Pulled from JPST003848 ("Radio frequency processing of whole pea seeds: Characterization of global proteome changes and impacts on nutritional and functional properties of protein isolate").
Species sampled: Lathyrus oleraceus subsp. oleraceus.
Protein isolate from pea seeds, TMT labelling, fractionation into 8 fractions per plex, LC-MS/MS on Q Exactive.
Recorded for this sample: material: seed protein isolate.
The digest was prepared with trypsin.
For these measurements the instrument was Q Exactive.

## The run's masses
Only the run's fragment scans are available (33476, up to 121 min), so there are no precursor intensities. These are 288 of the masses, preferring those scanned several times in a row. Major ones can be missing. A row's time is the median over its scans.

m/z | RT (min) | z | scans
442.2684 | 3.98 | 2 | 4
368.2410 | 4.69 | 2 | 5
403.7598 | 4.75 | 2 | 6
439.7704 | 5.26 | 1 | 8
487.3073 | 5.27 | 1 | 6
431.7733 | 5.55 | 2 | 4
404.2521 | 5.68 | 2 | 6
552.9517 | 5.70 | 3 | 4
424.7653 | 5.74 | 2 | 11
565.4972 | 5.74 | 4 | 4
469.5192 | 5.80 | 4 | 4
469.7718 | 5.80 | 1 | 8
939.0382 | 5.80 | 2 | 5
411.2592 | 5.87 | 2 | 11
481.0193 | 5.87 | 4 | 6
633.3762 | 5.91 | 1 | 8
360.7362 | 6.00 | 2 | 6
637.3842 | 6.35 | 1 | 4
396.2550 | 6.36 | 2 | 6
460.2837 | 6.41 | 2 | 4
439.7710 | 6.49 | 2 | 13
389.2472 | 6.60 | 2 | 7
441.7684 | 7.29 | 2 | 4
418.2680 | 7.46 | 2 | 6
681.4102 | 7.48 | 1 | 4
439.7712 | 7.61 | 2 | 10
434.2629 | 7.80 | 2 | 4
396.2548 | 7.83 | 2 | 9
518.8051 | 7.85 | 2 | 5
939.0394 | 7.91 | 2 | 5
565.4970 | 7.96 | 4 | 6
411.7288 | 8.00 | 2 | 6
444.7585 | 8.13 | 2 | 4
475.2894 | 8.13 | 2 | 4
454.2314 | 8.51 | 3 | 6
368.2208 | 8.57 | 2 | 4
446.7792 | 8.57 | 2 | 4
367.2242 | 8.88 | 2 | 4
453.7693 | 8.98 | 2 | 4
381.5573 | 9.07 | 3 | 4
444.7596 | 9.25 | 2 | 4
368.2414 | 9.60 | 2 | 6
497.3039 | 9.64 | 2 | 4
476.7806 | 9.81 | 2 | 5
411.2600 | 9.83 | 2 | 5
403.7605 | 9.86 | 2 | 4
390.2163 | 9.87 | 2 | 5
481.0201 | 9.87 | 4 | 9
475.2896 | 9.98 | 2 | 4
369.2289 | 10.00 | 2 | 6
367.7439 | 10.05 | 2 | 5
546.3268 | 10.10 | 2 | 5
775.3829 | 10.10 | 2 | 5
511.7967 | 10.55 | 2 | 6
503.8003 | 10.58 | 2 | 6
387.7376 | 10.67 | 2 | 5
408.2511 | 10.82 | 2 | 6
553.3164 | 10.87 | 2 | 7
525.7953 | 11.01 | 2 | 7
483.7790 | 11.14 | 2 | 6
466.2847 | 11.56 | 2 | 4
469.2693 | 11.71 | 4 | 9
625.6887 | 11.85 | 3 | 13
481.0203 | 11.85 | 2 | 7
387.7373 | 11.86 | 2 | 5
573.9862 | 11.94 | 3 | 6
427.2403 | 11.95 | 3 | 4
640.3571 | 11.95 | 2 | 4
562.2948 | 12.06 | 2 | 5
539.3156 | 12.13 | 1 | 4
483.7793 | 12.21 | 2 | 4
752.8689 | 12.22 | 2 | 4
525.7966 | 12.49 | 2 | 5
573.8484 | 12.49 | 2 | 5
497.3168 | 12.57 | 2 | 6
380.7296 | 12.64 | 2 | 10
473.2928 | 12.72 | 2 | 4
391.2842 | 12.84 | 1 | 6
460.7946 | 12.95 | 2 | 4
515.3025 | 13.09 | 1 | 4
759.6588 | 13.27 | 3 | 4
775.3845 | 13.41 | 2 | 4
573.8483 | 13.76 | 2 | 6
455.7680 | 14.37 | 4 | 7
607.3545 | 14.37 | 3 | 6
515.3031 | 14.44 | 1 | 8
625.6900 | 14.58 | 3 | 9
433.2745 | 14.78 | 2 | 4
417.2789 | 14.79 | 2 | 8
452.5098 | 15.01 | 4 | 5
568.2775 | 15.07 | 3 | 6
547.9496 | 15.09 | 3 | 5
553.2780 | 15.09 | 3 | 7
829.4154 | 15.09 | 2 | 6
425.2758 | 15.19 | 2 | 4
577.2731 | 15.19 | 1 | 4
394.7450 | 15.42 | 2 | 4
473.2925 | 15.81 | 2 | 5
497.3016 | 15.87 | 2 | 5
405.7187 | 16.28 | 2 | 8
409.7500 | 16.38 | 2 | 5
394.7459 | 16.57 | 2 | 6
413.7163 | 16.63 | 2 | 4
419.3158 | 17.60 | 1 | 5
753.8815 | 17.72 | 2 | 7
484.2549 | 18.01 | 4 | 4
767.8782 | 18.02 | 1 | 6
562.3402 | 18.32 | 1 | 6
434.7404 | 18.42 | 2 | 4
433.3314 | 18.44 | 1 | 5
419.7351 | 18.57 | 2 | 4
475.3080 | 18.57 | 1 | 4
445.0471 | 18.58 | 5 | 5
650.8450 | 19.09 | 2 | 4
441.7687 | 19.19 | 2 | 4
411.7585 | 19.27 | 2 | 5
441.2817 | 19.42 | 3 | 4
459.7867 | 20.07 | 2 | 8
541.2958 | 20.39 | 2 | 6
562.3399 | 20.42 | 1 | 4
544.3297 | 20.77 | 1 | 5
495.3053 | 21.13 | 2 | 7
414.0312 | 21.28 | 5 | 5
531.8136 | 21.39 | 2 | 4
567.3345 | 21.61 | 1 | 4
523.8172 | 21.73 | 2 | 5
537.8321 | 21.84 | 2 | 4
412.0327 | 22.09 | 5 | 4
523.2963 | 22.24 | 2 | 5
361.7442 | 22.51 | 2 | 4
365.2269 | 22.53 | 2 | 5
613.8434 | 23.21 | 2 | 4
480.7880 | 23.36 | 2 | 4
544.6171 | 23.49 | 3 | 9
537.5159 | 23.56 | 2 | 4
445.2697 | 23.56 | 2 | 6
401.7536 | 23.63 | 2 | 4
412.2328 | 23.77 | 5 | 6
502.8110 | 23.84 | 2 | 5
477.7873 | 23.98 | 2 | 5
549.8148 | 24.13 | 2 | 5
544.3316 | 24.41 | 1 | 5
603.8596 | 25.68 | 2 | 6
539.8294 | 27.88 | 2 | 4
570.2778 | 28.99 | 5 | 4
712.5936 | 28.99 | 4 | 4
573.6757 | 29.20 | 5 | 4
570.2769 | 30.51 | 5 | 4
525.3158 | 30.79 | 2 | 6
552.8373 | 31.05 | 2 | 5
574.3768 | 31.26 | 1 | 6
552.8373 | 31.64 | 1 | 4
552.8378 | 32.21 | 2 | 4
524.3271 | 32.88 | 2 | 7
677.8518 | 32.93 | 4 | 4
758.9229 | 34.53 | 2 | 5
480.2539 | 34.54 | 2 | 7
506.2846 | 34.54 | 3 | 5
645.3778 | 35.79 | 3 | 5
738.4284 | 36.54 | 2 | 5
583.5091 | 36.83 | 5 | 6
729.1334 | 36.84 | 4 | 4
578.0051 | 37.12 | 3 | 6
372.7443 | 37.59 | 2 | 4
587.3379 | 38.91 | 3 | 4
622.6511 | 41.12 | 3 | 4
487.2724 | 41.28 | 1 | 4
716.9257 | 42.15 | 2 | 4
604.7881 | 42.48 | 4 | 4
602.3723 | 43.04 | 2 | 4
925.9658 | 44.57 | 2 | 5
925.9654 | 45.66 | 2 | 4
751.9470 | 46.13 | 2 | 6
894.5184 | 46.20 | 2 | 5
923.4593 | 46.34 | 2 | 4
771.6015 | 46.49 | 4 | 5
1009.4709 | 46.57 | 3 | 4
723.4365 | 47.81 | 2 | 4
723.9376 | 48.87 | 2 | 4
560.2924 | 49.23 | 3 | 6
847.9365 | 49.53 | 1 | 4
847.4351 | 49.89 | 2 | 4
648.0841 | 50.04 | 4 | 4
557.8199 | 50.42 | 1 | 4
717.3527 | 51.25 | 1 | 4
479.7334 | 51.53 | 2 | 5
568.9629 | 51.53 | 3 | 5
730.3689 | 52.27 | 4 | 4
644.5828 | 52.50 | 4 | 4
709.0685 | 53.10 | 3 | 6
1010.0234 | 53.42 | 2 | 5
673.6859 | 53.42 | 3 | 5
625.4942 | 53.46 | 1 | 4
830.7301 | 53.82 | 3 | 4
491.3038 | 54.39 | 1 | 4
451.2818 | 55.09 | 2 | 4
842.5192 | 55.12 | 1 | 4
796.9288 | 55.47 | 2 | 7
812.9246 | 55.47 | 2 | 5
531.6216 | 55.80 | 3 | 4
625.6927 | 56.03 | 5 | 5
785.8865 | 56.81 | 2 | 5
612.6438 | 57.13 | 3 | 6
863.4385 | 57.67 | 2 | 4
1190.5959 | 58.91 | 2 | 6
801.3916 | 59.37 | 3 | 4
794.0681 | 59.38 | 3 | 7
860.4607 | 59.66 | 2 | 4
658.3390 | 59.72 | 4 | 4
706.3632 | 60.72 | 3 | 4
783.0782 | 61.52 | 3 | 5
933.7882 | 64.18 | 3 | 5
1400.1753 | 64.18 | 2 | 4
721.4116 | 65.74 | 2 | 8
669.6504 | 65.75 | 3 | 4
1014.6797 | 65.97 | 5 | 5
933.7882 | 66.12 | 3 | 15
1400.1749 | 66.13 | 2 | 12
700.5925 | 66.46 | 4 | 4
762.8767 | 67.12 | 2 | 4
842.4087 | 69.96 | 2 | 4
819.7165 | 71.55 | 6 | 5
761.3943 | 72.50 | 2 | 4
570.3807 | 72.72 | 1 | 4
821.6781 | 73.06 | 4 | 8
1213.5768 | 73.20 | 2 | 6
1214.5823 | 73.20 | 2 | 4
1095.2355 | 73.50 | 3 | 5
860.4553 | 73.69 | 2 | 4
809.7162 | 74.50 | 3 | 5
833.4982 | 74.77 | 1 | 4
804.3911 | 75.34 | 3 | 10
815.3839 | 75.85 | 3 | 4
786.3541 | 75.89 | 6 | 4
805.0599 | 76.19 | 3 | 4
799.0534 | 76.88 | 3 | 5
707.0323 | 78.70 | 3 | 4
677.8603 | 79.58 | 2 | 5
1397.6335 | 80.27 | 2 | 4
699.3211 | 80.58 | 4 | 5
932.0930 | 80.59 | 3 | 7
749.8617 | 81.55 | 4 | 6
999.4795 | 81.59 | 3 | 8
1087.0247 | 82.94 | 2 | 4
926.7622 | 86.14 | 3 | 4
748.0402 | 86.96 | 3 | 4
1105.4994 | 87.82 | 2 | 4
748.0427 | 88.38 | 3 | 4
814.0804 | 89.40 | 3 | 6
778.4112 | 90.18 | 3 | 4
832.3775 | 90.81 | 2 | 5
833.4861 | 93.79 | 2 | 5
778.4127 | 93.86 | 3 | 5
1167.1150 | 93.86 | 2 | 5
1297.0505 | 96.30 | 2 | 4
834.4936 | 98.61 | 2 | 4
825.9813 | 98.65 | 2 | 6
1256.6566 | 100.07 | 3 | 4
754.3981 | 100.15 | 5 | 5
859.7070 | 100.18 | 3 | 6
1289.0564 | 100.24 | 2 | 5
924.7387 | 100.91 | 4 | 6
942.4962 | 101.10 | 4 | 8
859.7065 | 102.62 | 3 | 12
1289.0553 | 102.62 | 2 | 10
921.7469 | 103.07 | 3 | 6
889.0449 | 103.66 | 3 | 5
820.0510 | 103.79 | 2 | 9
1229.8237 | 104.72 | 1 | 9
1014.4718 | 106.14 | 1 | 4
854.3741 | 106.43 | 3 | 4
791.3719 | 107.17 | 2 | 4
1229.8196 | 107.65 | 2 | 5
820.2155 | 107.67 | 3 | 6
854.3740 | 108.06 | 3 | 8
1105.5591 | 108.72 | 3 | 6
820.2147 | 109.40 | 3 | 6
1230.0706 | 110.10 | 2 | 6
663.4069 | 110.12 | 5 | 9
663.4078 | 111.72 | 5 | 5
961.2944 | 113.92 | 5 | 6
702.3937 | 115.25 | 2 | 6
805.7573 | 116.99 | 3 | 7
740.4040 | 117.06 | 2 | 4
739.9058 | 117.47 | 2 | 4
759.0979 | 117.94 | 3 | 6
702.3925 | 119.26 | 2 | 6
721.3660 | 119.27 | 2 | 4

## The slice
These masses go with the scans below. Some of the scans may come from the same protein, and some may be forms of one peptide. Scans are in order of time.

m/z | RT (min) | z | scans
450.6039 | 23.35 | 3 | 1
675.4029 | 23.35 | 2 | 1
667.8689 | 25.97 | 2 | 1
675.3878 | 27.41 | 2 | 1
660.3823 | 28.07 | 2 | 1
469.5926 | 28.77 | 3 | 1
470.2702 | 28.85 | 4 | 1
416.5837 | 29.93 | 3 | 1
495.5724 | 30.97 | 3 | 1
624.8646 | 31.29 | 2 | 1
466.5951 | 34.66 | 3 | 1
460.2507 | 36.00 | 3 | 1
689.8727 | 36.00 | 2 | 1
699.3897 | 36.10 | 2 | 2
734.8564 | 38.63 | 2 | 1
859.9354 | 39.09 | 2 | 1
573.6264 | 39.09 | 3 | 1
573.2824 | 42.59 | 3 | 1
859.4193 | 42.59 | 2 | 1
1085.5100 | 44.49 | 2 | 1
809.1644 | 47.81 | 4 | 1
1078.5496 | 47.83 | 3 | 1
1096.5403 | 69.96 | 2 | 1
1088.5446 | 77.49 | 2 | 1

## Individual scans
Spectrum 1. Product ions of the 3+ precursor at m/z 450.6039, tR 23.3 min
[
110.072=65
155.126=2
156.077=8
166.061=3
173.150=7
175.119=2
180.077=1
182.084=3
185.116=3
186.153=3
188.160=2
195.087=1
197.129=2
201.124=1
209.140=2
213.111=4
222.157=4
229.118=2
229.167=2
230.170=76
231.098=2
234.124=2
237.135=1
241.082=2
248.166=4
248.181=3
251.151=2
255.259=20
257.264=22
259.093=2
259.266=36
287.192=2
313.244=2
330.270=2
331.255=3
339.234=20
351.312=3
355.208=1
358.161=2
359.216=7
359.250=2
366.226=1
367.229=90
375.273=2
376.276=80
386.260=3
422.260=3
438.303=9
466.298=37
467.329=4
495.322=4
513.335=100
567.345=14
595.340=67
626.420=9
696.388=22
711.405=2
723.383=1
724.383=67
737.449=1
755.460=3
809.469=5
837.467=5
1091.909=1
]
ID: [TMT6plex]-HVEEIHK[TMT6plex]
ID confidence: near certain
Next best: none in contention
From: Late embryogenesis abundant protein ECP63-like domain-containing protein (KIW84_062107, A0A9D5A5D8)
Identified fragments: {"H immonium": 110.072, "VE-CO internal": 201.124, "VE internal": 229.118, "tag ion": 230.170, "EE-CO internal": 231.098, "EE-H2O internal": 241.082, "IH internal": 251.151, "EE internal": 259.093, "a1": 339.234, "VEE internal": 358.161, "y1-NH3": 359.250, "b1": 367.229, "y1": 376.276, "a2": 438.303, "b2": 466.298, "y2-H2O": 495.322, "y2": 513.335, "a3": 567.345, "b3": 595.340, "y3": 626.420, "a4": 696.388, "b4": 724.383, "y4-H2O": 737.449, "y4": 755.460, "a5": 809.469, "b5": 837.467}

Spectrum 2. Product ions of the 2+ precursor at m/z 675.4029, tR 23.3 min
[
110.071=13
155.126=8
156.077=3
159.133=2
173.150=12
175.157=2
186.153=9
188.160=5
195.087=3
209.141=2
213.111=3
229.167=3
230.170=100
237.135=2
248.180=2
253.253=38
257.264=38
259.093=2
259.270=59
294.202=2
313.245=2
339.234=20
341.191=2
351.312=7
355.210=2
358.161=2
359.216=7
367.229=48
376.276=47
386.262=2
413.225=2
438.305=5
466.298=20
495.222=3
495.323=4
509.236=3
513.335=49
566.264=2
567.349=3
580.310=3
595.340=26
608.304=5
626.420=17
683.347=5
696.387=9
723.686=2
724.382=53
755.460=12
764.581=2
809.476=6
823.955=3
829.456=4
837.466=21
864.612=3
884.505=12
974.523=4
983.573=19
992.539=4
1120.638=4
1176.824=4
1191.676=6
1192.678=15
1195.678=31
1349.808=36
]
The same neutral mass as scan 1, at another charge and at about the same time. Shared peaks include that scan's b2, b3, b4, b5, y1, y2, y3 and y4.
ID: [TMT6plex]-HVEEIHK[TMT6plex]
ID confidence: near certain
Next best: none in contention
From: Late embryogenesis abundant protein ECP63-like domain-containing protein (KIW84_062107, A0A9D5A5D8)
Identified fragments: {"H immonium": 110.071, "tag ion": 230.170, "EE internal": 259.093, "a1": 339.234, "VEE internal": 358.161, "b1": 367.229, "y1": 376.276, "a2": 438.305, "b2": 466.298, "y2-H2O": 495.323, "EEIH internal": 509.236, "y2": 513.335, "a3": 567.349, "b3": 595.340, "y3": 626.420, "a4": 696.387, "b4": 724.382, "y4": 755.460, "a5": 809.476, "b5": 837.466, "y5": 884.505, "b6": 974.523, "y6": 983.573}

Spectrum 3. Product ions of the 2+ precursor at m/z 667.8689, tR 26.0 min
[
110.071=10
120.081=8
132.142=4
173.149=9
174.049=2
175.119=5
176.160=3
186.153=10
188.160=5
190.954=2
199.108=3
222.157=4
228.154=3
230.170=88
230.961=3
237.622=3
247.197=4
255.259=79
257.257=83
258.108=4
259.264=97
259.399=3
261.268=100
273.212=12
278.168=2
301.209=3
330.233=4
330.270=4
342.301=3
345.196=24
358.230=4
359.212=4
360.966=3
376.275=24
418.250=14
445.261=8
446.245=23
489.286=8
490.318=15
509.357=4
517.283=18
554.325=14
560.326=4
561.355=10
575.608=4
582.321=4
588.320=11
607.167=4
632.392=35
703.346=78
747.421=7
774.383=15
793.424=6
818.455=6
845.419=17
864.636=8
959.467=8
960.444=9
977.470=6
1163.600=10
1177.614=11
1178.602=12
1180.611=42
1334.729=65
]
ID: [TMT6plex]-DTAADAANK[TMT6plex]
ID confidence: near certain
Next best: none in contention
From: Late embryogenesis abundant protein ECP63-like domain-containing protein (KIW84_062107, A0A9D5A5D8)
Identified fragments: {"tag ion": 230.170, "AAD internal": 258.108, "b1": 345.196, "y1": 376.275, "a2": 418.250, "b2": 446.245, "a3": 489.286, "y2": 490.318, "b3": 517.283, "a4": 560.326, "y3": 561.355, "b4": 588.320, "y4": 632.392, "b5": 703.346, "y5": 747.421, "b6": 774.383, "y6": 818.455, "b7": 845.419, "b8": 959.467, "prec": 1334.729}

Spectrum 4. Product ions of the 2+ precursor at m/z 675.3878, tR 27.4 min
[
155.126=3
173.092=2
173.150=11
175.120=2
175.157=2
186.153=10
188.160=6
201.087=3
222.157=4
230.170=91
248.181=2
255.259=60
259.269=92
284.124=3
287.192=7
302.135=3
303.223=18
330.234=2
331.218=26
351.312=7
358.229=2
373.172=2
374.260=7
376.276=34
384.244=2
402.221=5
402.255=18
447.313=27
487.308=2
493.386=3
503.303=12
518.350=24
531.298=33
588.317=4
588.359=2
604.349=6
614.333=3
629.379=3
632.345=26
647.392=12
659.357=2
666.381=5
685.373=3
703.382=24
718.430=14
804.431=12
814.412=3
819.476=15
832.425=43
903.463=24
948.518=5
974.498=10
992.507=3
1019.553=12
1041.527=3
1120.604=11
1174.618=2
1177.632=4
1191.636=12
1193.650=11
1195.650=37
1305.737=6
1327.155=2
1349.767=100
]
ID: [TMT6plex]-TAETAEAAK[TMT6plex]
ID confidence: near certain
Next best: none in contention
From: Late embryogenesis abundant protein ECP63-like domain-containing protein (KIW84_062107, A0A9D5A5D8)
Identified fragments: {"TA internal": 173.092, "AE internal": 201.087, "tag ion": 230.170, "AET-H2O internal": 284.124, "AET internal": 302.135, "a1": 303.223, "b1": 331.218, "AETA internal": 373.172, "a2": 374.260, "y1": 376.276, "b2-H2O": 384.244, "b2": 402.255, "y2": 447.313, "a3": 503.303, "y3": 518.350, "b3": 531.298, "a4": 604.349, "b4-H2O": 614.333, "y4-H2O": 629.379, "b4": 632.345, "y4": 647.392, "prec-H2O^2+": 666.381, "b5-H2O": 685.373, "b5": 703.382, "y5": 718.430, "a6": 804.431, "b6-H2O": 814.412, "y6": 819.476, "b6": 832.425, "b7": 903.463, "y7": 948.518, "b8": 974.498, "y8": 1019.553, "prec": 1349.767}

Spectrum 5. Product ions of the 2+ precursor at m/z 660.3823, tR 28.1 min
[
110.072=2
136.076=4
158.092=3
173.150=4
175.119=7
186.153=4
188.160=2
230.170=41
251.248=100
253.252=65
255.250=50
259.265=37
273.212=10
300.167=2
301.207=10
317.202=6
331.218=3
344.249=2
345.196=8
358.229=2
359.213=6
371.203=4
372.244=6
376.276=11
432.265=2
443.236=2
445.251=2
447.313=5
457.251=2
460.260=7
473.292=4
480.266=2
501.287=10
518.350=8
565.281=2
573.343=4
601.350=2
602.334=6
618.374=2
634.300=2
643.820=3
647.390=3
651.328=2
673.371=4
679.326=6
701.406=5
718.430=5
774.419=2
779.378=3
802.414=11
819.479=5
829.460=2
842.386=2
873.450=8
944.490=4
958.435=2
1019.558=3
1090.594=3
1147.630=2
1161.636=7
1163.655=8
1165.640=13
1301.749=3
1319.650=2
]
ID: [TMT6plex]-AAETAEAAK[TMT6plex]
ID confidence: near certain
Next best: none in contention
From: Late embryogenesis abundant protein ECP63-like domain-containing protein (KIW84_062107, A0A9D5A5D8)
Identified fragments: {"tag ion": 230.170, "a1": 273.212, "b1": 301.207, "a2": 344.249, "b2": 372.244, "y1": 376.276, "y2": 447.313, "a3": 473.292, "b3": 501.287, "y3": 518.350, "b4": 602.334, "y4": 647.390, "b5": 673.371, "y5-NH3": 701.406, "y5": 718.430, "a6": 774.419, "b6": 802.414, "y6": 819.479, "b7": 873.450, "b8": 944.490, "y8": 1019.558}

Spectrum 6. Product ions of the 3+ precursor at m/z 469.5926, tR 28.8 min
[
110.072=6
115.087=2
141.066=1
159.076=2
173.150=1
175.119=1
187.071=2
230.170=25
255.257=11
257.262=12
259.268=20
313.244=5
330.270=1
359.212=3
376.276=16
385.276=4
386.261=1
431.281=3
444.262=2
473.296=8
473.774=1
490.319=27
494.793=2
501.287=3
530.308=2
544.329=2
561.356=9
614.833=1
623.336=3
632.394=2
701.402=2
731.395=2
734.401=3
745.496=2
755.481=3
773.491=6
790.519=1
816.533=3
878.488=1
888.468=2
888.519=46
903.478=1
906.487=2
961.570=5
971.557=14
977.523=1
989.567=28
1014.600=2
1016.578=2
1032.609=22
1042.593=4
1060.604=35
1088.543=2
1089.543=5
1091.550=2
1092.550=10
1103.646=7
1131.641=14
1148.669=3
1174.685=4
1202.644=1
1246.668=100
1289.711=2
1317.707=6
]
ID: [TMT6plex]-EGK[TMT6plex]DTAADAA
ID confidence: very likely
Next best: none in contention
From: Late embryogenesis abundant protein ECP63-like domain-containing protein (KIW84_062107, A0A9D5A5D8)
Identified fragments: {"AD-CO internal": 159.076, "AD internal": 187.071, "tag ion": 230.170, "b1": 359.212, "b8-H2O^2+": 614.833, "a3": 745.496, "b3-H2O": 755.481, "b3": 773.491, "b4": 888.519, "a5": 961.570, "b5-H2O": 971.557, "b5": 989.567, "a6": 1032.609, "b6-H2O": 1042.593, "b6": 1060.604, "a7": 1103.646, "b7": 1131.641, "b8": 1246.668, "a9": 1289.711, "b9": 1317.707}

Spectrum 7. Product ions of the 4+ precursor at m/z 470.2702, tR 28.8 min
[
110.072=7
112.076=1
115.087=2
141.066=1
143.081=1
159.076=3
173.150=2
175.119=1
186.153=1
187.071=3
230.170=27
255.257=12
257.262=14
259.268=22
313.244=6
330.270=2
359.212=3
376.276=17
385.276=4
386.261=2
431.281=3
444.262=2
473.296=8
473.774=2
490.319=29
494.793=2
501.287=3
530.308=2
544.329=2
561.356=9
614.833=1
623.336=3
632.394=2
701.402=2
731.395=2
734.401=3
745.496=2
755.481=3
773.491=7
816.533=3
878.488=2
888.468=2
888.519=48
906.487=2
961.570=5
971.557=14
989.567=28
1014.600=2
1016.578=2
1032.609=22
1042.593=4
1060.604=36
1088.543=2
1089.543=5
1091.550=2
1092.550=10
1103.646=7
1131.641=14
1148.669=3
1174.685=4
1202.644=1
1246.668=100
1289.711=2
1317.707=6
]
Against scan 6, the neutral mass is about 471.30 Da heavier. Shared peaks include scan 6's b1, b3, b4, b5, b6, b7, b8 and b9.
ID: [TMT6plex]-EGK[TMT6plex]DTAADAANK[TMT6plex]
ID confidence: near certain
Next best: none in contention
From: Late embryogenesis abundant protein ECP63-like domain-containing protein (KIW84_062107, A0A9D5A5D8)
Identified fragments: {"AA-CO internal": 115.087, "AA internal": 143.081, "AD-CO internal": 159.076, "AD internal": 187.071, "tag ion": 230.170, "b1": 359.212, "y1": 376.276, "y2-NH3": 473.296, "y2": 490.319, "y3-NH3": 544.329, "y3": 561.356, "b8-H2O^2+": 614.833, "y4": 632.394, "a3": 745.496, "b3-H2O": 755.481, "b3": 773.491, "b4": 888.519, "a5": 961.570, "b5-H2O": 971.557, "b5": 989.567, "a6": 1032.609, "b6-H2O": 1042.593, "b6": 1060.604, "y9-NH3": 1088.543, "a7": 1103.646, "b7": 1131.641, "b8": 1246.668, "a9": 1289.711, "b9": 1317.707}

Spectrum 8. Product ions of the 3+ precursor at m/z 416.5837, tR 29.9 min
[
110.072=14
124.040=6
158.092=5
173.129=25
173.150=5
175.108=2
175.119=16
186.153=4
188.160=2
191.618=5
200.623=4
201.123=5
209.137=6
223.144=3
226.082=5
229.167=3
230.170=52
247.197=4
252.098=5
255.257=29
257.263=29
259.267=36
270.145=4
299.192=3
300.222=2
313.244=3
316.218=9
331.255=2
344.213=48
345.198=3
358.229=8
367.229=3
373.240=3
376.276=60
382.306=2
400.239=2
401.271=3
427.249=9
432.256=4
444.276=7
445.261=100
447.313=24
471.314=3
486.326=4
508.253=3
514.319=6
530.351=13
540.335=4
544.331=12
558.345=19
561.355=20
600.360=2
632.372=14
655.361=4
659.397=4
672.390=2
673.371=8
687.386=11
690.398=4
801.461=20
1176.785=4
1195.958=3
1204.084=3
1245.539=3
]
ID: [TMT6plex]-NTLENAK[TMT6plex]
ID confidence: near certain
Next best: none in contention
From: Late embryogenesis abundant protein ECP63-like domain-containing protein (KIW84_062107, A0A9D5A5D8)
Identified fragments: {"tag ion": 230.170, "a1": 316.218, "b1": 344.213, "y1": 376.276, "b2-H2O": 427.249, "b2": 445.261, "y2": 447.313, "a3": 530.351, "b3-H2O": 540.335, "y3-NH3": 544.331, "b3": 558.345, "y3": 561.355, "a4": 659.397, "y4-H2O": 672.390, "y4-NH3": 673.371, "b4": 687.386, "y4": 690.398}

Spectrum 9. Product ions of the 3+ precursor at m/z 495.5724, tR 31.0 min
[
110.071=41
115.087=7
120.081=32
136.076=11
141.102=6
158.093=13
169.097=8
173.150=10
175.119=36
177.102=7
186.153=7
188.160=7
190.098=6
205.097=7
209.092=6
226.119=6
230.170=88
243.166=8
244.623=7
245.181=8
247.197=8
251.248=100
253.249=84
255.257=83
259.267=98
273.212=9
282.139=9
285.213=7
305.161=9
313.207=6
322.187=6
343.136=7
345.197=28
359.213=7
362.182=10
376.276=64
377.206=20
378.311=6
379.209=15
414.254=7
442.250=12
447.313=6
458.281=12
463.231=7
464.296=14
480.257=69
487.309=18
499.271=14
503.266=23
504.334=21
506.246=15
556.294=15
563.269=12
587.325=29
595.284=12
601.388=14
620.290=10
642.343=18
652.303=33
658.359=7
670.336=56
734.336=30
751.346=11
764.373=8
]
ID: [TMT6plex]-M[Oxidation]EGGNVGDTGFR
ID confidence: near certain
Next best: none in contention
From: Late embryogenesis abundant protein ECP63-like domain-containing protein (KIW84_062107, A0A9D5A5D8)
Identified fragments: {"F immonium": 120.081, "y1-NH3": 158.093, "y1": 175.119, "tag ion": 230.170, "y2-NH3": 305.161, "y2": 322.187, "y3-NH3": 362.182, "b1": 377.206, "y3": 379.209, "b2-CH4SO": 442.250, "y4-NH3": 463.231, "y4": 480.257, "b3-CH4SO": 499.271, "b2": 506.246, "b4-CH4SO": 556.294, "b3": 563.269, "y5": 595.284, "b4": 620.290, "y6": 652.303, "b5-CH4SO": 670.336, "b5": 734.336}

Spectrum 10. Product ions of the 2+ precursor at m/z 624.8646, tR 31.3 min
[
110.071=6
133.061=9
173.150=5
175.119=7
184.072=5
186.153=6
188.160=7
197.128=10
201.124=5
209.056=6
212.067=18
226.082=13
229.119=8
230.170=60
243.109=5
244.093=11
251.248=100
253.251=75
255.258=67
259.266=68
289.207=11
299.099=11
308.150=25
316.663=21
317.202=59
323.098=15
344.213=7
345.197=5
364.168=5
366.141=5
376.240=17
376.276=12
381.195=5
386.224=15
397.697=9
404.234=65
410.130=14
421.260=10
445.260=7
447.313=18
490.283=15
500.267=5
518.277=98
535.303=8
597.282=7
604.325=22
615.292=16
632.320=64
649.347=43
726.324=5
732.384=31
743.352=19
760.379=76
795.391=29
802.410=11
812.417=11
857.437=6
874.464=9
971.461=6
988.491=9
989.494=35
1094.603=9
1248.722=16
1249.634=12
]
ID: [TMT6plex]-NTLEN[Deamidated]AK[TMT6plex]
ID confidence: long shot
Next best: [TMT6plex]-SQEDLAK[TMT6plex] (long shot)
From: Late embryogenesis abundant protein ECP63-like domain-containing protein (KIW84_062107, A0A9D5A5D8), if the peptide is right
Identified fragments, taking the likeliest candidate: {"tag ion": 230.170, "b1": 344.213, "y1": 376.276, "b2": 445.260, "y2": 447.313, "b5": 802.410, "prec": 1248.722}

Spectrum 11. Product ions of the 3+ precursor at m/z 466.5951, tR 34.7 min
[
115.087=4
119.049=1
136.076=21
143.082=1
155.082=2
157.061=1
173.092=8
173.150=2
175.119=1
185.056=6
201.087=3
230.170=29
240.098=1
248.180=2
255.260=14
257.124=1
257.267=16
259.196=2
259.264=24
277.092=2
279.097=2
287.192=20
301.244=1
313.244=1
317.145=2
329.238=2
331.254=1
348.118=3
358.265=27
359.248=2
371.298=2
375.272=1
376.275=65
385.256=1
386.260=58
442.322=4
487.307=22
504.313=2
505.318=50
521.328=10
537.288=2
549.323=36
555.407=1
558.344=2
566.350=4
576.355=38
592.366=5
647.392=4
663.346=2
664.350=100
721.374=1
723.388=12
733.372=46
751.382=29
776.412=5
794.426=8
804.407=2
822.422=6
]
ID: [TMT6plex]-GVYDSAAEK[TMT6plex]
ID confidence: near certain
Next best: none in contention
From: Late embryogenesis abundant protein ECP63-like domain-containing protein (KIW84_062107, A0A9D5A5D8)
Identified fragments: {"AA-CO internal": 115.087, "Y immonium": 136.076, "AA internal": 143.082, "AE-CO internal": 173.092, "AE internal": 201.087, "tag ion": 230.170, "a1": 259.196, "YD internal": 279.097, "b1": 287.192, "a2": 358.265, "y1-NH3": 359.248, "y1": 376.275, "b2": 386.260, "y2-H2O": 487.307, "y2": 505.318, "a3": 521.328, "b3": 549.323, "y3-H2O": 558.344, "y3": 576.355, "y4": 647.392, "b4": 664.350, "a5": 723.388, "b5-H2O": 733.372, "b5": 751.382, "a6": 794.426, "b6-H2O": 804.407, "b6": 822.422}

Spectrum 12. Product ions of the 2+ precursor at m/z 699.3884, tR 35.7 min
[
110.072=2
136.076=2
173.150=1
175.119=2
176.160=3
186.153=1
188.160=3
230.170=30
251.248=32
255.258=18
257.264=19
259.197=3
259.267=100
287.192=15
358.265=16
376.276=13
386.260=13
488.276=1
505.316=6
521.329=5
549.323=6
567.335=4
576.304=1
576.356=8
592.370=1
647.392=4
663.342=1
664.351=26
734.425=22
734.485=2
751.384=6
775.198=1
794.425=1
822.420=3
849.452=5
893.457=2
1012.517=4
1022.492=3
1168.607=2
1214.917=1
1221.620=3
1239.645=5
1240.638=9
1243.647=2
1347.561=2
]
The same neutral mass as scan 11, at another charge. Recurring here: that scan's b3, b4, b5, b6, y1, y2, y3 and y4.
ID: [TMT6plex]-GVYDSAAEK[TMT6plex]
ID confidence: near certain
Next best: none in contention
From: Late embryogenesis abundant protein ECP63-like domain-containing protein (KIW84_062107, A0A9D5A5D8)
Identified fragments: {"Y immonium": 136.076, "tag ion": 230.170, "a1": 259.197, "b1": 287.192, "a2": 358.265, "y1": 376.276, "b2": 386.260, "y2": 505.316, "a3": 521.329, "b3": 549.323, "y3": 576.356, "y4": 647.392, "b4": 664.351, "y5": 734.425, "b5": 751.384, "a6": 794.425, "b6": 822.420, "y6": 849.452, "b7": 893.457, "y7": 1012.517, "b8": 1022.492}

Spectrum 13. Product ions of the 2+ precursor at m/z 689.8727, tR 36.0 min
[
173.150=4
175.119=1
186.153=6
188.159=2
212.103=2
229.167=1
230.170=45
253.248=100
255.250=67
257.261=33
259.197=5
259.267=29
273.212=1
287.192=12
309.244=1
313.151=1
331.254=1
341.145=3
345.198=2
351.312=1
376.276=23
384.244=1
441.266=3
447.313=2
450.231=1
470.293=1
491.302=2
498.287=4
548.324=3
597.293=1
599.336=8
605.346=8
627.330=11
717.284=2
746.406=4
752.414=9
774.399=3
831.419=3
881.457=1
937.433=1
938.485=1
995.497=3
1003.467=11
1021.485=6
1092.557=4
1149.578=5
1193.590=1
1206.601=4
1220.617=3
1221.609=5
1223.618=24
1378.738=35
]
ID: [TMT6plex]-GPGGEFGGDK[TMT6plex]
ID confidence: near certain
Next best: none in contention
From: 40S ribosomal protein S10-A (KIW84_025367, A0A9D4YMM7)
Identified fragments: {"PGG internal": 212.103, "tag ion": 230.170, "a1": 259.197, "b1": 287.192, "PGGE internal": 341.145, "y1": 376.276, "b2": 384.244, "b3": 441.266, "a4": 470.293, "y2": 491.302, "b4": 498.287, "y3": 548.324, "a5": 599.336, "y4": 605.346, "b5": 627.330, "a6": 746.406, "y5": 752.414, "b6": 774.399, "b7": 831.419, "y6": 881.457, "y7": 938.485, "y8": 995.497, "b9": 1003.467, "y9": 1092.557, "prec": 1378.738}

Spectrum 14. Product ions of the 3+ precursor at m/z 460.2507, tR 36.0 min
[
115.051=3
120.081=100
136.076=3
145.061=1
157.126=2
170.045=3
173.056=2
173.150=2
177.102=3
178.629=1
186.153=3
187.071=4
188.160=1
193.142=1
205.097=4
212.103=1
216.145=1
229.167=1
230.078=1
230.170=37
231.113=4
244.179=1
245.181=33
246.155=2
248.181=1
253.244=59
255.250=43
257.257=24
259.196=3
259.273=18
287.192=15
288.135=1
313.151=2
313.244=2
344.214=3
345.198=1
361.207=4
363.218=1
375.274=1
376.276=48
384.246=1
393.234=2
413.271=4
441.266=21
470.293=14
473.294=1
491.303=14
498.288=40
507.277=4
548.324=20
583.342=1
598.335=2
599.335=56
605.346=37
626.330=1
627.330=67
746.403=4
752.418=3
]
The same neutral mass as scan 13, in a different charge state and at about the same time. The peaks in common include scan 13's b3, b4, b5, y1, y2, y3, y4 and y5.
ID: [TMT6plex]-GPGGEFGGDK[TMT6plex]
ID confidence: near certain
Next best: none in contention
From: 40S ribosomal protein S10-A (KIW84_025367, A0A9D4YMM7)
Identified fragments: {"GG internal": 115.051, "F immonium": 120.081, "GD-CO internal": 145.061, "GD internal": 173.056, "FG-CO internal": 177.102, "GE internal": 187.071, "FG internal": 205.097, "PGG internal": 212.103, "GGD internal": 230.078, "tag ion": 230.170, "y2^2+": 246.155, "a1": 259.196, "b1": 287.192, "y1": 376.276, "b2": 384.246, "a3": 413.271, "b3": 441.266, "a4": 470.293, "y2-H2O": 473.294, "y2": 491.303, "b4": 498.288, "y3": 548.324, "a5": 599.335, "y4": 605.346, "b5": 627.330, "y5": 752.418}

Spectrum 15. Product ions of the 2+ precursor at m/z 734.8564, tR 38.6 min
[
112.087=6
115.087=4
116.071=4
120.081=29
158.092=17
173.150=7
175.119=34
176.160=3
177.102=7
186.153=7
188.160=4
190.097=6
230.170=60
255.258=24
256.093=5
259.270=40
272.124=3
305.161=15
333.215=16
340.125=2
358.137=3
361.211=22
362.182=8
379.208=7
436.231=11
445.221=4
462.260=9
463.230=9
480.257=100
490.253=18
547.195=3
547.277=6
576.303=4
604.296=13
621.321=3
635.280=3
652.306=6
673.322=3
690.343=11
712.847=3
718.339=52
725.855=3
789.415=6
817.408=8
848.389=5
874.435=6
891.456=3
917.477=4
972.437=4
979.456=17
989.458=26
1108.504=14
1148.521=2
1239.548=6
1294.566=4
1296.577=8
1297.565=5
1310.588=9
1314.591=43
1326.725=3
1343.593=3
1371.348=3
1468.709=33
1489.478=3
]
Relative to scan 9, the neutral mass is about 16.00 Da lighter. The peaks in common include scan 9's y1, y3, y4 and y6. Moved by the same mass: scan 9's b1 to 361.211, b2 to 490.253, b3 to 547.277, b4 to 604.296, b5 to 718.339.
ID: [TMT6plex]-MEGGNVGDTGFR
ID confidence: near certain
Next best: none in contention
From: Late embryogenesis abundant protein ECP63-like domain-containing protein (KIW84_062107, A0A9D5A5D8)
Identified fragments: {"R-NH3 immonium": 112.087, "F immonium": 120.081, "y1-NH3": 158.092, "y1": 175.119, "tag ion": 230.170, "VGD internal": 272.124, "y2-NH3": 305.161, "a1": 333.215, "EGGN internal": 358.137, "b1": 361.211, "y3-NH3": 362.182, "y3": 379.208, "a2": 462.260, "y4-NH3": 463.230, "y4": 480.257, "b2": 490.253, "b3": 547.277, "a4": 576.303, "b4": 604.296, "y6-NH3": 635.280, "y6": 652.306, "a5": 690.343, "b5": 718.339, "prec-H2O^2+": 725.855, "a6": 789.415, "b6": 817.408, "y8-NH3": 848.389, "b7": 874.435, "b8-NH3": 972.437, "y10": 979.456, "b8": 989.458, "y11": 1108.504, "prec": 1468.709}

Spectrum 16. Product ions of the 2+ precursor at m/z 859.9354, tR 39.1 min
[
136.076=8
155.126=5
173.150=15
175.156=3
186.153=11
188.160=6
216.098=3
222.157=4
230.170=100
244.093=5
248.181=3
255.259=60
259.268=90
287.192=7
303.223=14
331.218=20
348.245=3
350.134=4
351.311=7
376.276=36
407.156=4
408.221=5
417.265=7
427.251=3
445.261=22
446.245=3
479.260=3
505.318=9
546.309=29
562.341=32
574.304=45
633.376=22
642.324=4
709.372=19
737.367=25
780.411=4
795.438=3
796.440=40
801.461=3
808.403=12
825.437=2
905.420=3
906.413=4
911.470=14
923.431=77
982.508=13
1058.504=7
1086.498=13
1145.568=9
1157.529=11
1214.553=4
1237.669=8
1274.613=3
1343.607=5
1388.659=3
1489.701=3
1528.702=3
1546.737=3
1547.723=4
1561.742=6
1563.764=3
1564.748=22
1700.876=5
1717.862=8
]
ID: [TMT6plex]-TNEYADYAGEK[TMT6plex]
ID confidence: near certain
Next best: none in contention
From: Late embryogenesis abundant protein ECP63-like domain-containing protein (KIW84_062107, A0A9D5A5D8)
Identified fragments: {"Y immonium": 136.076, "NE-CO internal": 216.098, "tag ion": 230.170, "NE internal": 244.093, "a1": 303.223, "b1": 331.218, "YAD internal": 350.134, "y1": 376.276, "NEY internal": 407.156, "a2": 417.265, "b2-H2O": 427.251, "b2": 445.261, "y2": 505.318, "a3": 546.309, "y3": 562.341, "b3": 574.304, "y4": 633.376, "a4": 709.372, "b4": 737.367, "a5": 780.411, "y5": 796.440, "b5": 808.403, "b6-H2O": 905.420, "b6-NH3": 906.413, "y6": 911.470, "b6": 923.431, "y7": 982.508, "a7": 1058.504, "b7": 1086.498, "y8": 1145.568, "b8": 1157.529, "b9": 1214.553, "y9": 1274.613, "b10": 1343.607, "y10": 1388.659}

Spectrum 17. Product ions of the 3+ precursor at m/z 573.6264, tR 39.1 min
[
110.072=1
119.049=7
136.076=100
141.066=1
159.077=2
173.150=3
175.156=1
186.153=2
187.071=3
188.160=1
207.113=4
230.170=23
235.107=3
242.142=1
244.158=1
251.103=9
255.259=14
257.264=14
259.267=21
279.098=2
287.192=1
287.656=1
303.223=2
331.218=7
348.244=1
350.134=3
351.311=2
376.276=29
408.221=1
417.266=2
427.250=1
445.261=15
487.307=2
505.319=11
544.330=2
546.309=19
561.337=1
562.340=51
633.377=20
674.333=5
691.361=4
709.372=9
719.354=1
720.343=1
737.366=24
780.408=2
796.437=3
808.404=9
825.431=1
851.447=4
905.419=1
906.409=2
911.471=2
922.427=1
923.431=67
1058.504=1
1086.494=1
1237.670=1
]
Same neutral mass as scan 16, at another charge and at about the same time. Shared peaks include scan 16's b6, b7, y1, y2, y3, y4, y5 and y6.
ID: [TMT6plex]-TNEYADYAGEK[TMT6plex]
ID confidence: near certain
Next best: none in contention
From: Late embryogenesis abundant protein ECP63-like domain-containing protein (KIW84_062107, A0A9D5A5D8)
Identified fragments: {"Y immonium": 136.076, "AD-CO internal": 159.077, "AD internal": 187.071, "YA-CO internal": 207.113, "tag ion": 230.170, "YA internal": 235.107, "y2-H2O^2+": 244.158, "DY-CO internal": 251.103, "DY internal": 279.098, "a1": 303.223, "b1": 331.218, "YAD internal": 350.134, "y1": 376.276, "a2": 417.266, "b2-H2O": 427.250, "b2": 445.261, "y2-H2O": 487.307, "y2": 505.319, "y3-H2O": 544.330, "a3": 546.309, "y3": 562.340, "y4": 633.377, "a4": 709.372, "b4-H2O": 719.354, "b4-NH3": 720.343, "b4": 737.366, "a5": 780.408, "y5": 796.437, "b5": 808.404, "b6-H2O": 905.419, "b6-NH3": 906.409, "y6": 911.471, "b6": 923.431, "a7": 1058.504, "b7": 1086.494}

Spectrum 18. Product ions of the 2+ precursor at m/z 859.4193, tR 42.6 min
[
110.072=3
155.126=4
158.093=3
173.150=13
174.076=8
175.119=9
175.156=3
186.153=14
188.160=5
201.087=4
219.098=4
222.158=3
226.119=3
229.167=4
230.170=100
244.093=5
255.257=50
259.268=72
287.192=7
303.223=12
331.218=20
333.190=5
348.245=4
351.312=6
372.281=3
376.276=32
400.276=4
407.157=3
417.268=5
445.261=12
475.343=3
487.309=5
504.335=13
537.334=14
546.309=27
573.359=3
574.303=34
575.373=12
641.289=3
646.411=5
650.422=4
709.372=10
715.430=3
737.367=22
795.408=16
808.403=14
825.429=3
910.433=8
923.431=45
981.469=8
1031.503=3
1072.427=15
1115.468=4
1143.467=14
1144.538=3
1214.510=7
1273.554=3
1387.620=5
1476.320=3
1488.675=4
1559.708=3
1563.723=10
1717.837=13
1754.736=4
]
ID: [+229.1629]-TNEYADC[+45.9877]AAQK[+229.1629]
ID confidence: very likely
Next best: none in contention
From: Late embryogenesis abundant protein ECP63-like domain-containing protein (KIW84_062107, A0A9D5A5D8)
Identified fragments: {"tag ion": 230.170, "NE internal": 244.093, "a1": 303.223, "b1": 331.218, "y1": 376.276, "NEY internal": 407.157, "a2": 417.268, "b2": 445.261, "y2-NH3": 487.309, "y2": 504.335, "a3": 546.309, "b3": 574.303, "y3": 575.373, "y4": 646.411, "a4": 709.372, "b4": 737.367, "y5": 795.408, "b5": 808.403, "y6": 910.433, "b6": 923.431, "y7": 981.469, "b7": 1072.427, "a8": 1115.468, "b8": 1143.467, "y8": 1144.538, "b9": 1214.510, "y10": 1387.620, "prec": 1717.837}

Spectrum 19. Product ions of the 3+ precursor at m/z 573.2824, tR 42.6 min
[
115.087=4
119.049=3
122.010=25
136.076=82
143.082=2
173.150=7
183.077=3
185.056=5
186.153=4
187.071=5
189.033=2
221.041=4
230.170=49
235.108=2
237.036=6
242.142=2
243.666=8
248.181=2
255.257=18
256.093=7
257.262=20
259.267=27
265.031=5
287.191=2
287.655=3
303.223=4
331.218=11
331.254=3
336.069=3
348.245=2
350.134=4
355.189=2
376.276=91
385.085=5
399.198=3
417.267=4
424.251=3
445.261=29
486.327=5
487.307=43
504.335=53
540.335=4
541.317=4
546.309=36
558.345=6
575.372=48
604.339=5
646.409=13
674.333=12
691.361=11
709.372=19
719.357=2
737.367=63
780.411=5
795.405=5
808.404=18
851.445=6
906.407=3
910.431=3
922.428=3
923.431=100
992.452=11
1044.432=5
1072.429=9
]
Same neutral mass as scan 18, in a different charge state and at about the same time. Shared peaks include that scan's b6, b7, y1, y2, y3, y4, y5 and y6.
ID: [+229.1629]-TNEYADC[+45.9877]AAQK[+229.1629]
ID confidence: very likely
Next best: none in contention
From: Late embryogenesis abundant protein ECP63-like domain-containing protein (KIW84_062107, A0A9D5A5D8)
Identified fragments: {"AA-CO internal": 115.087, "Y immonium": 136.076, "AA internal": 143.082, "AD internal": 187.071, "C[+45.9877]A internal": 221.041, "tag ion": 230.170, "YA internal": 235.108, "DC[+45.9877]-CO internal": 237.036, "DC[+45.9877] internal": 265.031, "a1": 303.223, "b1": 331.218, "ADC[+45.9877] internal": 336.069, "YAD internal": 350.134, "y1": 376.276, "a2": 417.267, "b2": 445.261, "y2-H2O": 486.327, "y2-NH3": 487.307, "y2": 504.335, "a3": 546.309, "y3-NH3": 558.345, "y3": 575.372, "y4": 646.409, "a4": 709.372, "b4-H2O": 719.357, "b4": 737.367, "a5": 780.411, "y5": 795.405, "b5": 808.404, "b6-NH3": 906.407, "y6": 910.431, "b6": 923.431, "a7": 1044.432, "b7": 1072.429}

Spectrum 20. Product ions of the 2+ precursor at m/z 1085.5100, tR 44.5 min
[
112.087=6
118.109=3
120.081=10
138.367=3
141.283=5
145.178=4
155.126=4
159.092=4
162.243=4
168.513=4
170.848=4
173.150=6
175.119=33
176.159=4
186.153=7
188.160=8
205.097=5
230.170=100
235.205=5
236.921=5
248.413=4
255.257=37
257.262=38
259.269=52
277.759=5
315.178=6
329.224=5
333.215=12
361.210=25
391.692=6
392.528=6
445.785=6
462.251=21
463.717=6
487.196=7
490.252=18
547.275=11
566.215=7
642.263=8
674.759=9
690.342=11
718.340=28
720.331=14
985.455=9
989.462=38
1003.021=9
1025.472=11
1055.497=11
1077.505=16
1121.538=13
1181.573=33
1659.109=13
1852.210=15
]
Against scan 15, this peptide measures about 701.31 Da heavier. The peaks in common include that scan's b1, b2, b3, b5, b8 and y1. Shifted by that mass: that scan's y4 to 1181.573 (y9 here).
ID: [TMT6plex]-MEGGNVGDTGFREETWR
ID confidence: near certain
Next best: none in contention
From: Late embryogenesis abundant protein ECP63-like domain-containing protein (KIW84_062107, A0A9D5A5D8)
Identified fragments: {"R-NH3 immonium": 112.087, "F immonium": 120.081, "W immonium": 159.092, "y1": 175.119, "tag ion": 230.170, "a1": 333.215, "b1": 361.210, "y3": 462.251, "b2": 490.252, "b3": 547.275, "a5": 690.342, "b5": 718.340, "y5": 720.331, "b8": 989.462, "y9": 1181.573}

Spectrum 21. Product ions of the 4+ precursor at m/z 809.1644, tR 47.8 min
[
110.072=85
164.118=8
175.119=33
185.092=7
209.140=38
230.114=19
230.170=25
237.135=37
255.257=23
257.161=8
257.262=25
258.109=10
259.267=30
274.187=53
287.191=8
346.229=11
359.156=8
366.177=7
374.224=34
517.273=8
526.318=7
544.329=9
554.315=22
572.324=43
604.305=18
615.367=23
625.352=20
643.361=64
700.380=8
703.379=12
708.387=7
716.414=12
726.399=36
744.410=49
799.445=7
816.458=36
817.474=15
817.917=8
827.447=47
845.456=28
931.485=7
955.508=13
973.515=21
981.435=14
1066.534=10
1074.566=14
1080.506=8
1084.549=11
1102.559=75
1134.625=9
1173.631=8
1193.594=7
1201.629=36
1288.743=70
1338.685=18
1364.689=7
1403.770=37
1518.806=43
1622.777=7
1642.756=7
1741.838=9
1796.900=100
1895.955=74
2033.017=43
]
ID: [TMT6plex]-GSPTATTQEVHVYDDDK[TMT6plex]DLVSGGEVR
ID confidence: near certain
Next best: none in contention
From: Late embryogenesis abundant protein ECP63-like domain-containing protein (KIW84_062107, A0A9D5A5D8)
Identified fragments: {"H immonium": 110.072, "y1": 175.119, "SP internal": 185.092, "VH-CO internal": 209.140, "TQ internal": 230.114, "tag ion": 230.170, "VH internal": 237.135, "y2-NH3": 257.161, "QE internal": 258.109, "y2": 274.187, "b1": 287.191, "a2": 346.229, "TQE internal": 359.156, "EVH internal": 366.177, "b2": 374.224, "y5": 517.273, "a4": 544.329, "b4-H2O": 554.315, "b4": 572.324, "y6": 604.305, "a5": 615.367, "b5-H2O": 625.352, "b5": 643.361, "y7": 703.379, "a6": 716.414, "b6-H2O": 726.399, "b6": 744.410, "y8": 816.458, "b7-H2O": 827.447, "b7": 845.456, "y9": 931.485, "b8-H2O": 955.508, "b8": 973.515, "a9": 1074.566, "b9-H2O": 1084.549, "b9": 1102.559, "a10": 1173.631, "b10": 1201.629, "y10": 1288.743, "b11": 1338.685, "y11": 1403.770, "y12": 1518.806, "y14": 1796.900, "y15": 1895.955, "y16": 2033.017}

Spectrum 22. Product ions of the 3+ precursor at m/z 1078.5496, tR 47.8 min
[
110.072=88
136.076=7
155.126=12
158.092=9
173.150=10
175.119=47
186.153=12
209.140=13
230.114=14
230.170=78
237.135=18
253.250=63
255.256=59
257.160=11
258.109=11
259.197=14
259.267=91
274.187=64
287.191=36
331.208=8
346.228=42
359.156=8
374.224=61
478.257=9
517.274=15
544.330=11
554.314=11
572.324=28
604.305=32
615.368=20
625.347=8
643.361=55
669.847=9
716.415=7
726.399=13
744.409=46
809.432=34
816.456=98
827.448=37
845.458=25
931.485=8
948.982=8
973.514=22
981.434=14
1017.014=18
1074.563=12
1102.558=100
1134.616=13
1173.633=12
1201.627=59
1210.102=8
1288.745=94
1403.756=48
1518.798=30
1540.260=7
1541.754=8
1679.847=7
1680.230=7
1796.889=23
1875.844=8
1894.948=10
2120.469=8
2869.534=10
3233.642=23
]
The same neutral mass as scan 21, in a different charge state and at about the same time. Shared peaks include scan 21's y2, y5, y6, y8, y9, y10, y12 and y14.
ID: [TMT6plex]-GSPTATTQEVHVYDDDK[TMT6plex]DLVSGGEVR
ID confidence: near certain
Next best: none in contention
From: Late embryogenesis abundant protein ECP63-like domain-containing protein (KIW84_062107, A0A9D5A5D8)
Identified fragments: {"H immonium": 110.072, "Y immonium": 136.076, "y1-NH3": 158.092, "y1": 175.119, "VH-CO internal": 209.140, "TQ internal": 230.114, "tag ion": 230.170, "VH internal": 237.135, "y2-NH3": 257.160, "QE internal": 258.109, "a1": 259.197, "y2": 274.187, "b1": 287.191, "a2": 346.228, "TQE internal": 359.156, "b2": 374.224, "y5": 517.274, "a4": 544.330, "b4-H2O": 554.314, "b4": 572.324, "y6": 604.305, "a5": 615.368, "b5-H2O": 625.347, "b5": 643.361, "b11^2+": 669.847, "a6": 716.415, "b6-H2O": 726.399, "b6": 744.409, "y8": 816.456, "b7-H2O": 827.448, "b7": 845.458, "y9": 931.485, "b8": 973.514, "y16^2+": 1017.014, "a9": 1074.563, "b9": 1102.558, "a10": 1173.633, "b10": 1201.627, "y10": 1288.745, "y12": 1518.798, "y14": 1796.889, "prec": 3233.642}

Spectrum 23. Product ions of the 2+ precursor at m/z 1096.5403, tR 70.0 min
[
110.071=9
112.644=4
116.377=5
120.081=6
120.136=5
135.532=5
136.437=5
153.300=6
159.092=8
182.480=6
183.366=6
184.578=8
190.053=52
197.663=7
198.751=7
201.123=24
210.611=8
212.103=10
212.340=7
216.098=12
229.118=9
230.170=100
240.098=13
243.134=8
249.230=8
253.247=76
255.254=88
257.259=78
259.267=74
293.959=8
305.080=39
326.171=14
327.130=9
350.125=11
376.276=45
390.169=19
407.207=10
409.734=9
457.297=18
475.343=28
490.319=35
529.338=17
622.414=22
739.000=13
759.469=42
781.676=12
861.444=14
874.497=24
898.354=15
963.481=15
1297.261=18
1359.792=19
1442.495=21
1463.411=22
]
ID: [Acetyl]-M[Oxidation]DIEQSQSDLIDHFVK[TMT6plex]
ID confidence: very likely
Next best: none in contention
From: COP9 signalosome complex subunit 7 (KIW84_033278, A0A9D4XY34)
Identified fragments: {"H immonium": 110.071, "F immonium": 120.081, "b1": 190.053, "tag ion": 230.170, "b2": 305.080, "y1": 376.276, "a3": 390.169, "y2": 475.343, "y3": 622.414, "y4": 759.469, "y5": 874.497}

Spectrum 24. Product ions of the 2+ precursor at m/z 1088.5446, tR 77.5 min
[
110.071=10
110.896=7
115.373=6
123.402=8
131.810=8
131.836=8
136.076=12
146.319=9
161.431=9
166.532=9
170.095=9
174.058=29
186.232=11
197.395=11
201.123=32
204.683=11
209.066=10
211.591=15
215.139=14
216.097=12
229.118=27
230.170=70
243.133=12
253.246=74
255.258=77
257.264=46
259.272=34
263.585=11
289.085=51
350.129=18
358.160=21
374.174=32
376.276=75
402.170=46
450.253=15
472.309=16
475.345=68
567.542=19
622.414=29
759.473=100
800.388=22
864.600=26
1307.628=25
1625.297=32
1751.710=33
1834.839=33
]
Relative to scan 23, this peptide measures about 15.99 Da lighter. The peaks in common include that scan's y1, y2, y3 and y4. Shifted by that mass: scan 23's b1 to 174.058, b2 to 289.085.
ID: [Acetyl]-MDIEQSQSDLIDHFVK[TMT6plex]
ID confidence: very likely
Next best: none in contention
From: COP9 signalosome complex subunit 7 (KIW84_033278, A0A9D4XY34)
Identified fragments: {"H immonium": 110.071, "b1": 174.058, "tag ion": 230.170, "b2": 289.085, "DIE internal": 358.160, "a3": 374.174, "y1": 376.276, "b3": 402.170, "y2": 475.345, "y3": 622.414, "y4": 759.473}

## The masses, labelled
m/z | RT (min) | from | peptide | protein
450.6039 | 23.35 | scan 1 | [TMT6plex]-HVEEIHK[TMT6plex] | Late embryogenesis abundant protein ECP63-like domain-containing protein (A0A9D5A5D8)
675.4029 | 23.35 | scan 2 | [TMT6plex]-HVEEIHK[TMT6plex] | Late embryogenesis abundant protein ECP63-like domain-containing protein (A0A9D5A5D8)
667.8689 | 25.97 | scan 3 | [TMT6plex]-DTAADAANK[TMT6plex] | Late embryogenesis abundant protein ECP63-like domain-containing protein (A0A9D5A5D8)
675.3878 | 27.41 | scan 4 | [TMT6plex]-TAETAEAAK[TMT6plex] | Late embryogenesis abundant protein ECP63-like domain-containing protein (A0A9D5A5D8)
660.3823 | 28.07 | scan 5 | [TMT6plex]-AAETAEAAK[TMT6plex] | Late embryogenesis abundant protein ECP63-like domain-containing protein (A0A9D5A5D8)
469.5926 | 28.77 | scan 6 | [TMT6plex]-EGK[TMT6plex]DTAADAA | Late embryogenesis abundant protein ECP63-like domain-containing protein (A0A9D5A5D8)
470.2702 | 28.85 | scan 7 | [TMT6plex]-EGK[TMT6plex]DTAADAANK[TMT6plex] | Late embryogenesis abundant protein ECP63-like domain-containing protein (A0A9D5A5D8)
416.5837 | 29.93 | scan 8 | [TMT6plex]-NTLENAK[TMT6plex] | Late embryogenesis abundant protein ECP63-like domain-containing protein (A0A9D5A5D8)
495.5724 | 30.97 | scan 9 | [TMT6plex]-M[Oxidation]EGGNVGDTGFR | Late embryogenesis abundant protein ECP63-like domain-containing protein (A0A9D5A5D8)
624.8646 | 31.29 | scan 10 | [TMT6plex]-NTLEN[Deamidated]AK[TMT6plex] (only a guess) | Late embryogenesis abundant protein ECP63-like domain-containing protein (A0A9D5A5D8), if the peptide is right
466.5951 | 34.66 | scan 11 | [TMT6plex]-GVYDSAAEK[TMT6plex] | Late embryogenesis abundant protein ECP63-like domain-containing protein (A0A9D5A5D8)
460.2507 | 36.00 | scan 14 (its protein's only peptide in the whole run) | [TMT6plex]-GPGGEFGGDK[TMT6plex] | 40S ribosomal protein S10-A (A0A9D4YMM7) (rests on one peptide)
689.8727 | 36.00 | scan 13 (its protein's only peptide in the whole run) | [TMT6plex]-GPGGEFGGDK[TMT6plex] | 40S ribosomal protein S10-A (A0A9D4YMM7) (rests on one peptide)
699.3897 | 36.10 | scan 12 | [TMT6plex]-GVYDSAAEK[TMT6plex] | Late embryogenesis abundant protein ECP63-like domain-containing protein (A0A9D5A5D8)
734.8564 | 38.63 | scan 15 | [TMT6plex]-MEGGNVGDTGFR | Late embryogenesis abundant protein ECP63-like domain-containing protein (A0A9D5A5D8)
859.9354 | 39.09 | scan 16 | [TMT6plex]-TNEYADYAGEK[TMT6plex] | Late embryogenesis abundant protein ECP63-like domain-containing protein (A0A9D5A5D8)
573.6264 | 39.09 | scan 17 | [TMT6plex]-TNEYADYAGEK[TMT6plex] | Late embryogenesis abundant protein ECP63-like domain-containing protein (A0A9D5A5D8)
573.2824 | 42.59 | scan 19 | [+229.1629]-TNEYADC[+45.9877]AAQK[+229.1629] | Late embryogenesis abundant protein ECP63-like domain-containing protein (A0A9D5A5D8)
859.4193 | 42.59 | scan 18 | [+229.1629]-TNEYADC[+45.9877]AAQK[+229.1629] | Late embryogenesis abundant protein ECP63-like domain-containing protein (A0A9D5A5D8)
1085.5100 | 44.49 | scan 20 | [TMT6plex]-MEGGNVGDTGFREETWR | Late embryogenesis abundant protein ECP63-like domain-containing protein (A0A9D5A5D8)
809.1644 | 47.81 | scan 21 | [TMT6plex]-GSPTATTQEVHVYDDDK[TMT6plex]DLVSGGEVR | Late embryogenesis abundant protein ECP63-like domain-containing protein (A0A9D5A5D8)
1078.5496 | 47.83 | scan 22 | [TMT6plex]-GSPTATTQEVHVYDDDK[TMT6plex]DLVSGGEVR | Late embryogenesis abundant protein ECP63-like domain-containing protein (A0A9D5A5D8)
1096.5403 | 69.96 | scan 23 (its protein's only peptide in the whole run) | [Acetyl]-M[Oxidation]DIEQSQSDLIDHFVK[TMT6plex] | COP9 signalosome complex subunit 7 (A0A9D4XY34) (rests on one peptide)
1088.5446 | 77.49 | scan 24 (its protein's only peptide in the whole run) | [Acetyl]-MDIEQSQSDLIDHFVK[TMT6plex] | COP9 signalosome complex subunit 7 (A0A9D4XY34) (rests on one peptide)

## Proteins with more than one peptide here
- Scans 1, 2, 3, 4, 5, 6, 7, 8, 9, 11, 12, 15, 16, 17, 18, 19, 20, 21 and 22: 13 peptides of Late embryogenesis abundant protein ECP63-like domain-containing protein (KIW84_062107, A0A9D5A5D8). These scans cover residues 8-14, 46-52, 59-84, 93-101, 157-167, 179-189, 232-243, 259-267, 270-278 and 303-319 of its 373 residues. Scan 10 may belong here too.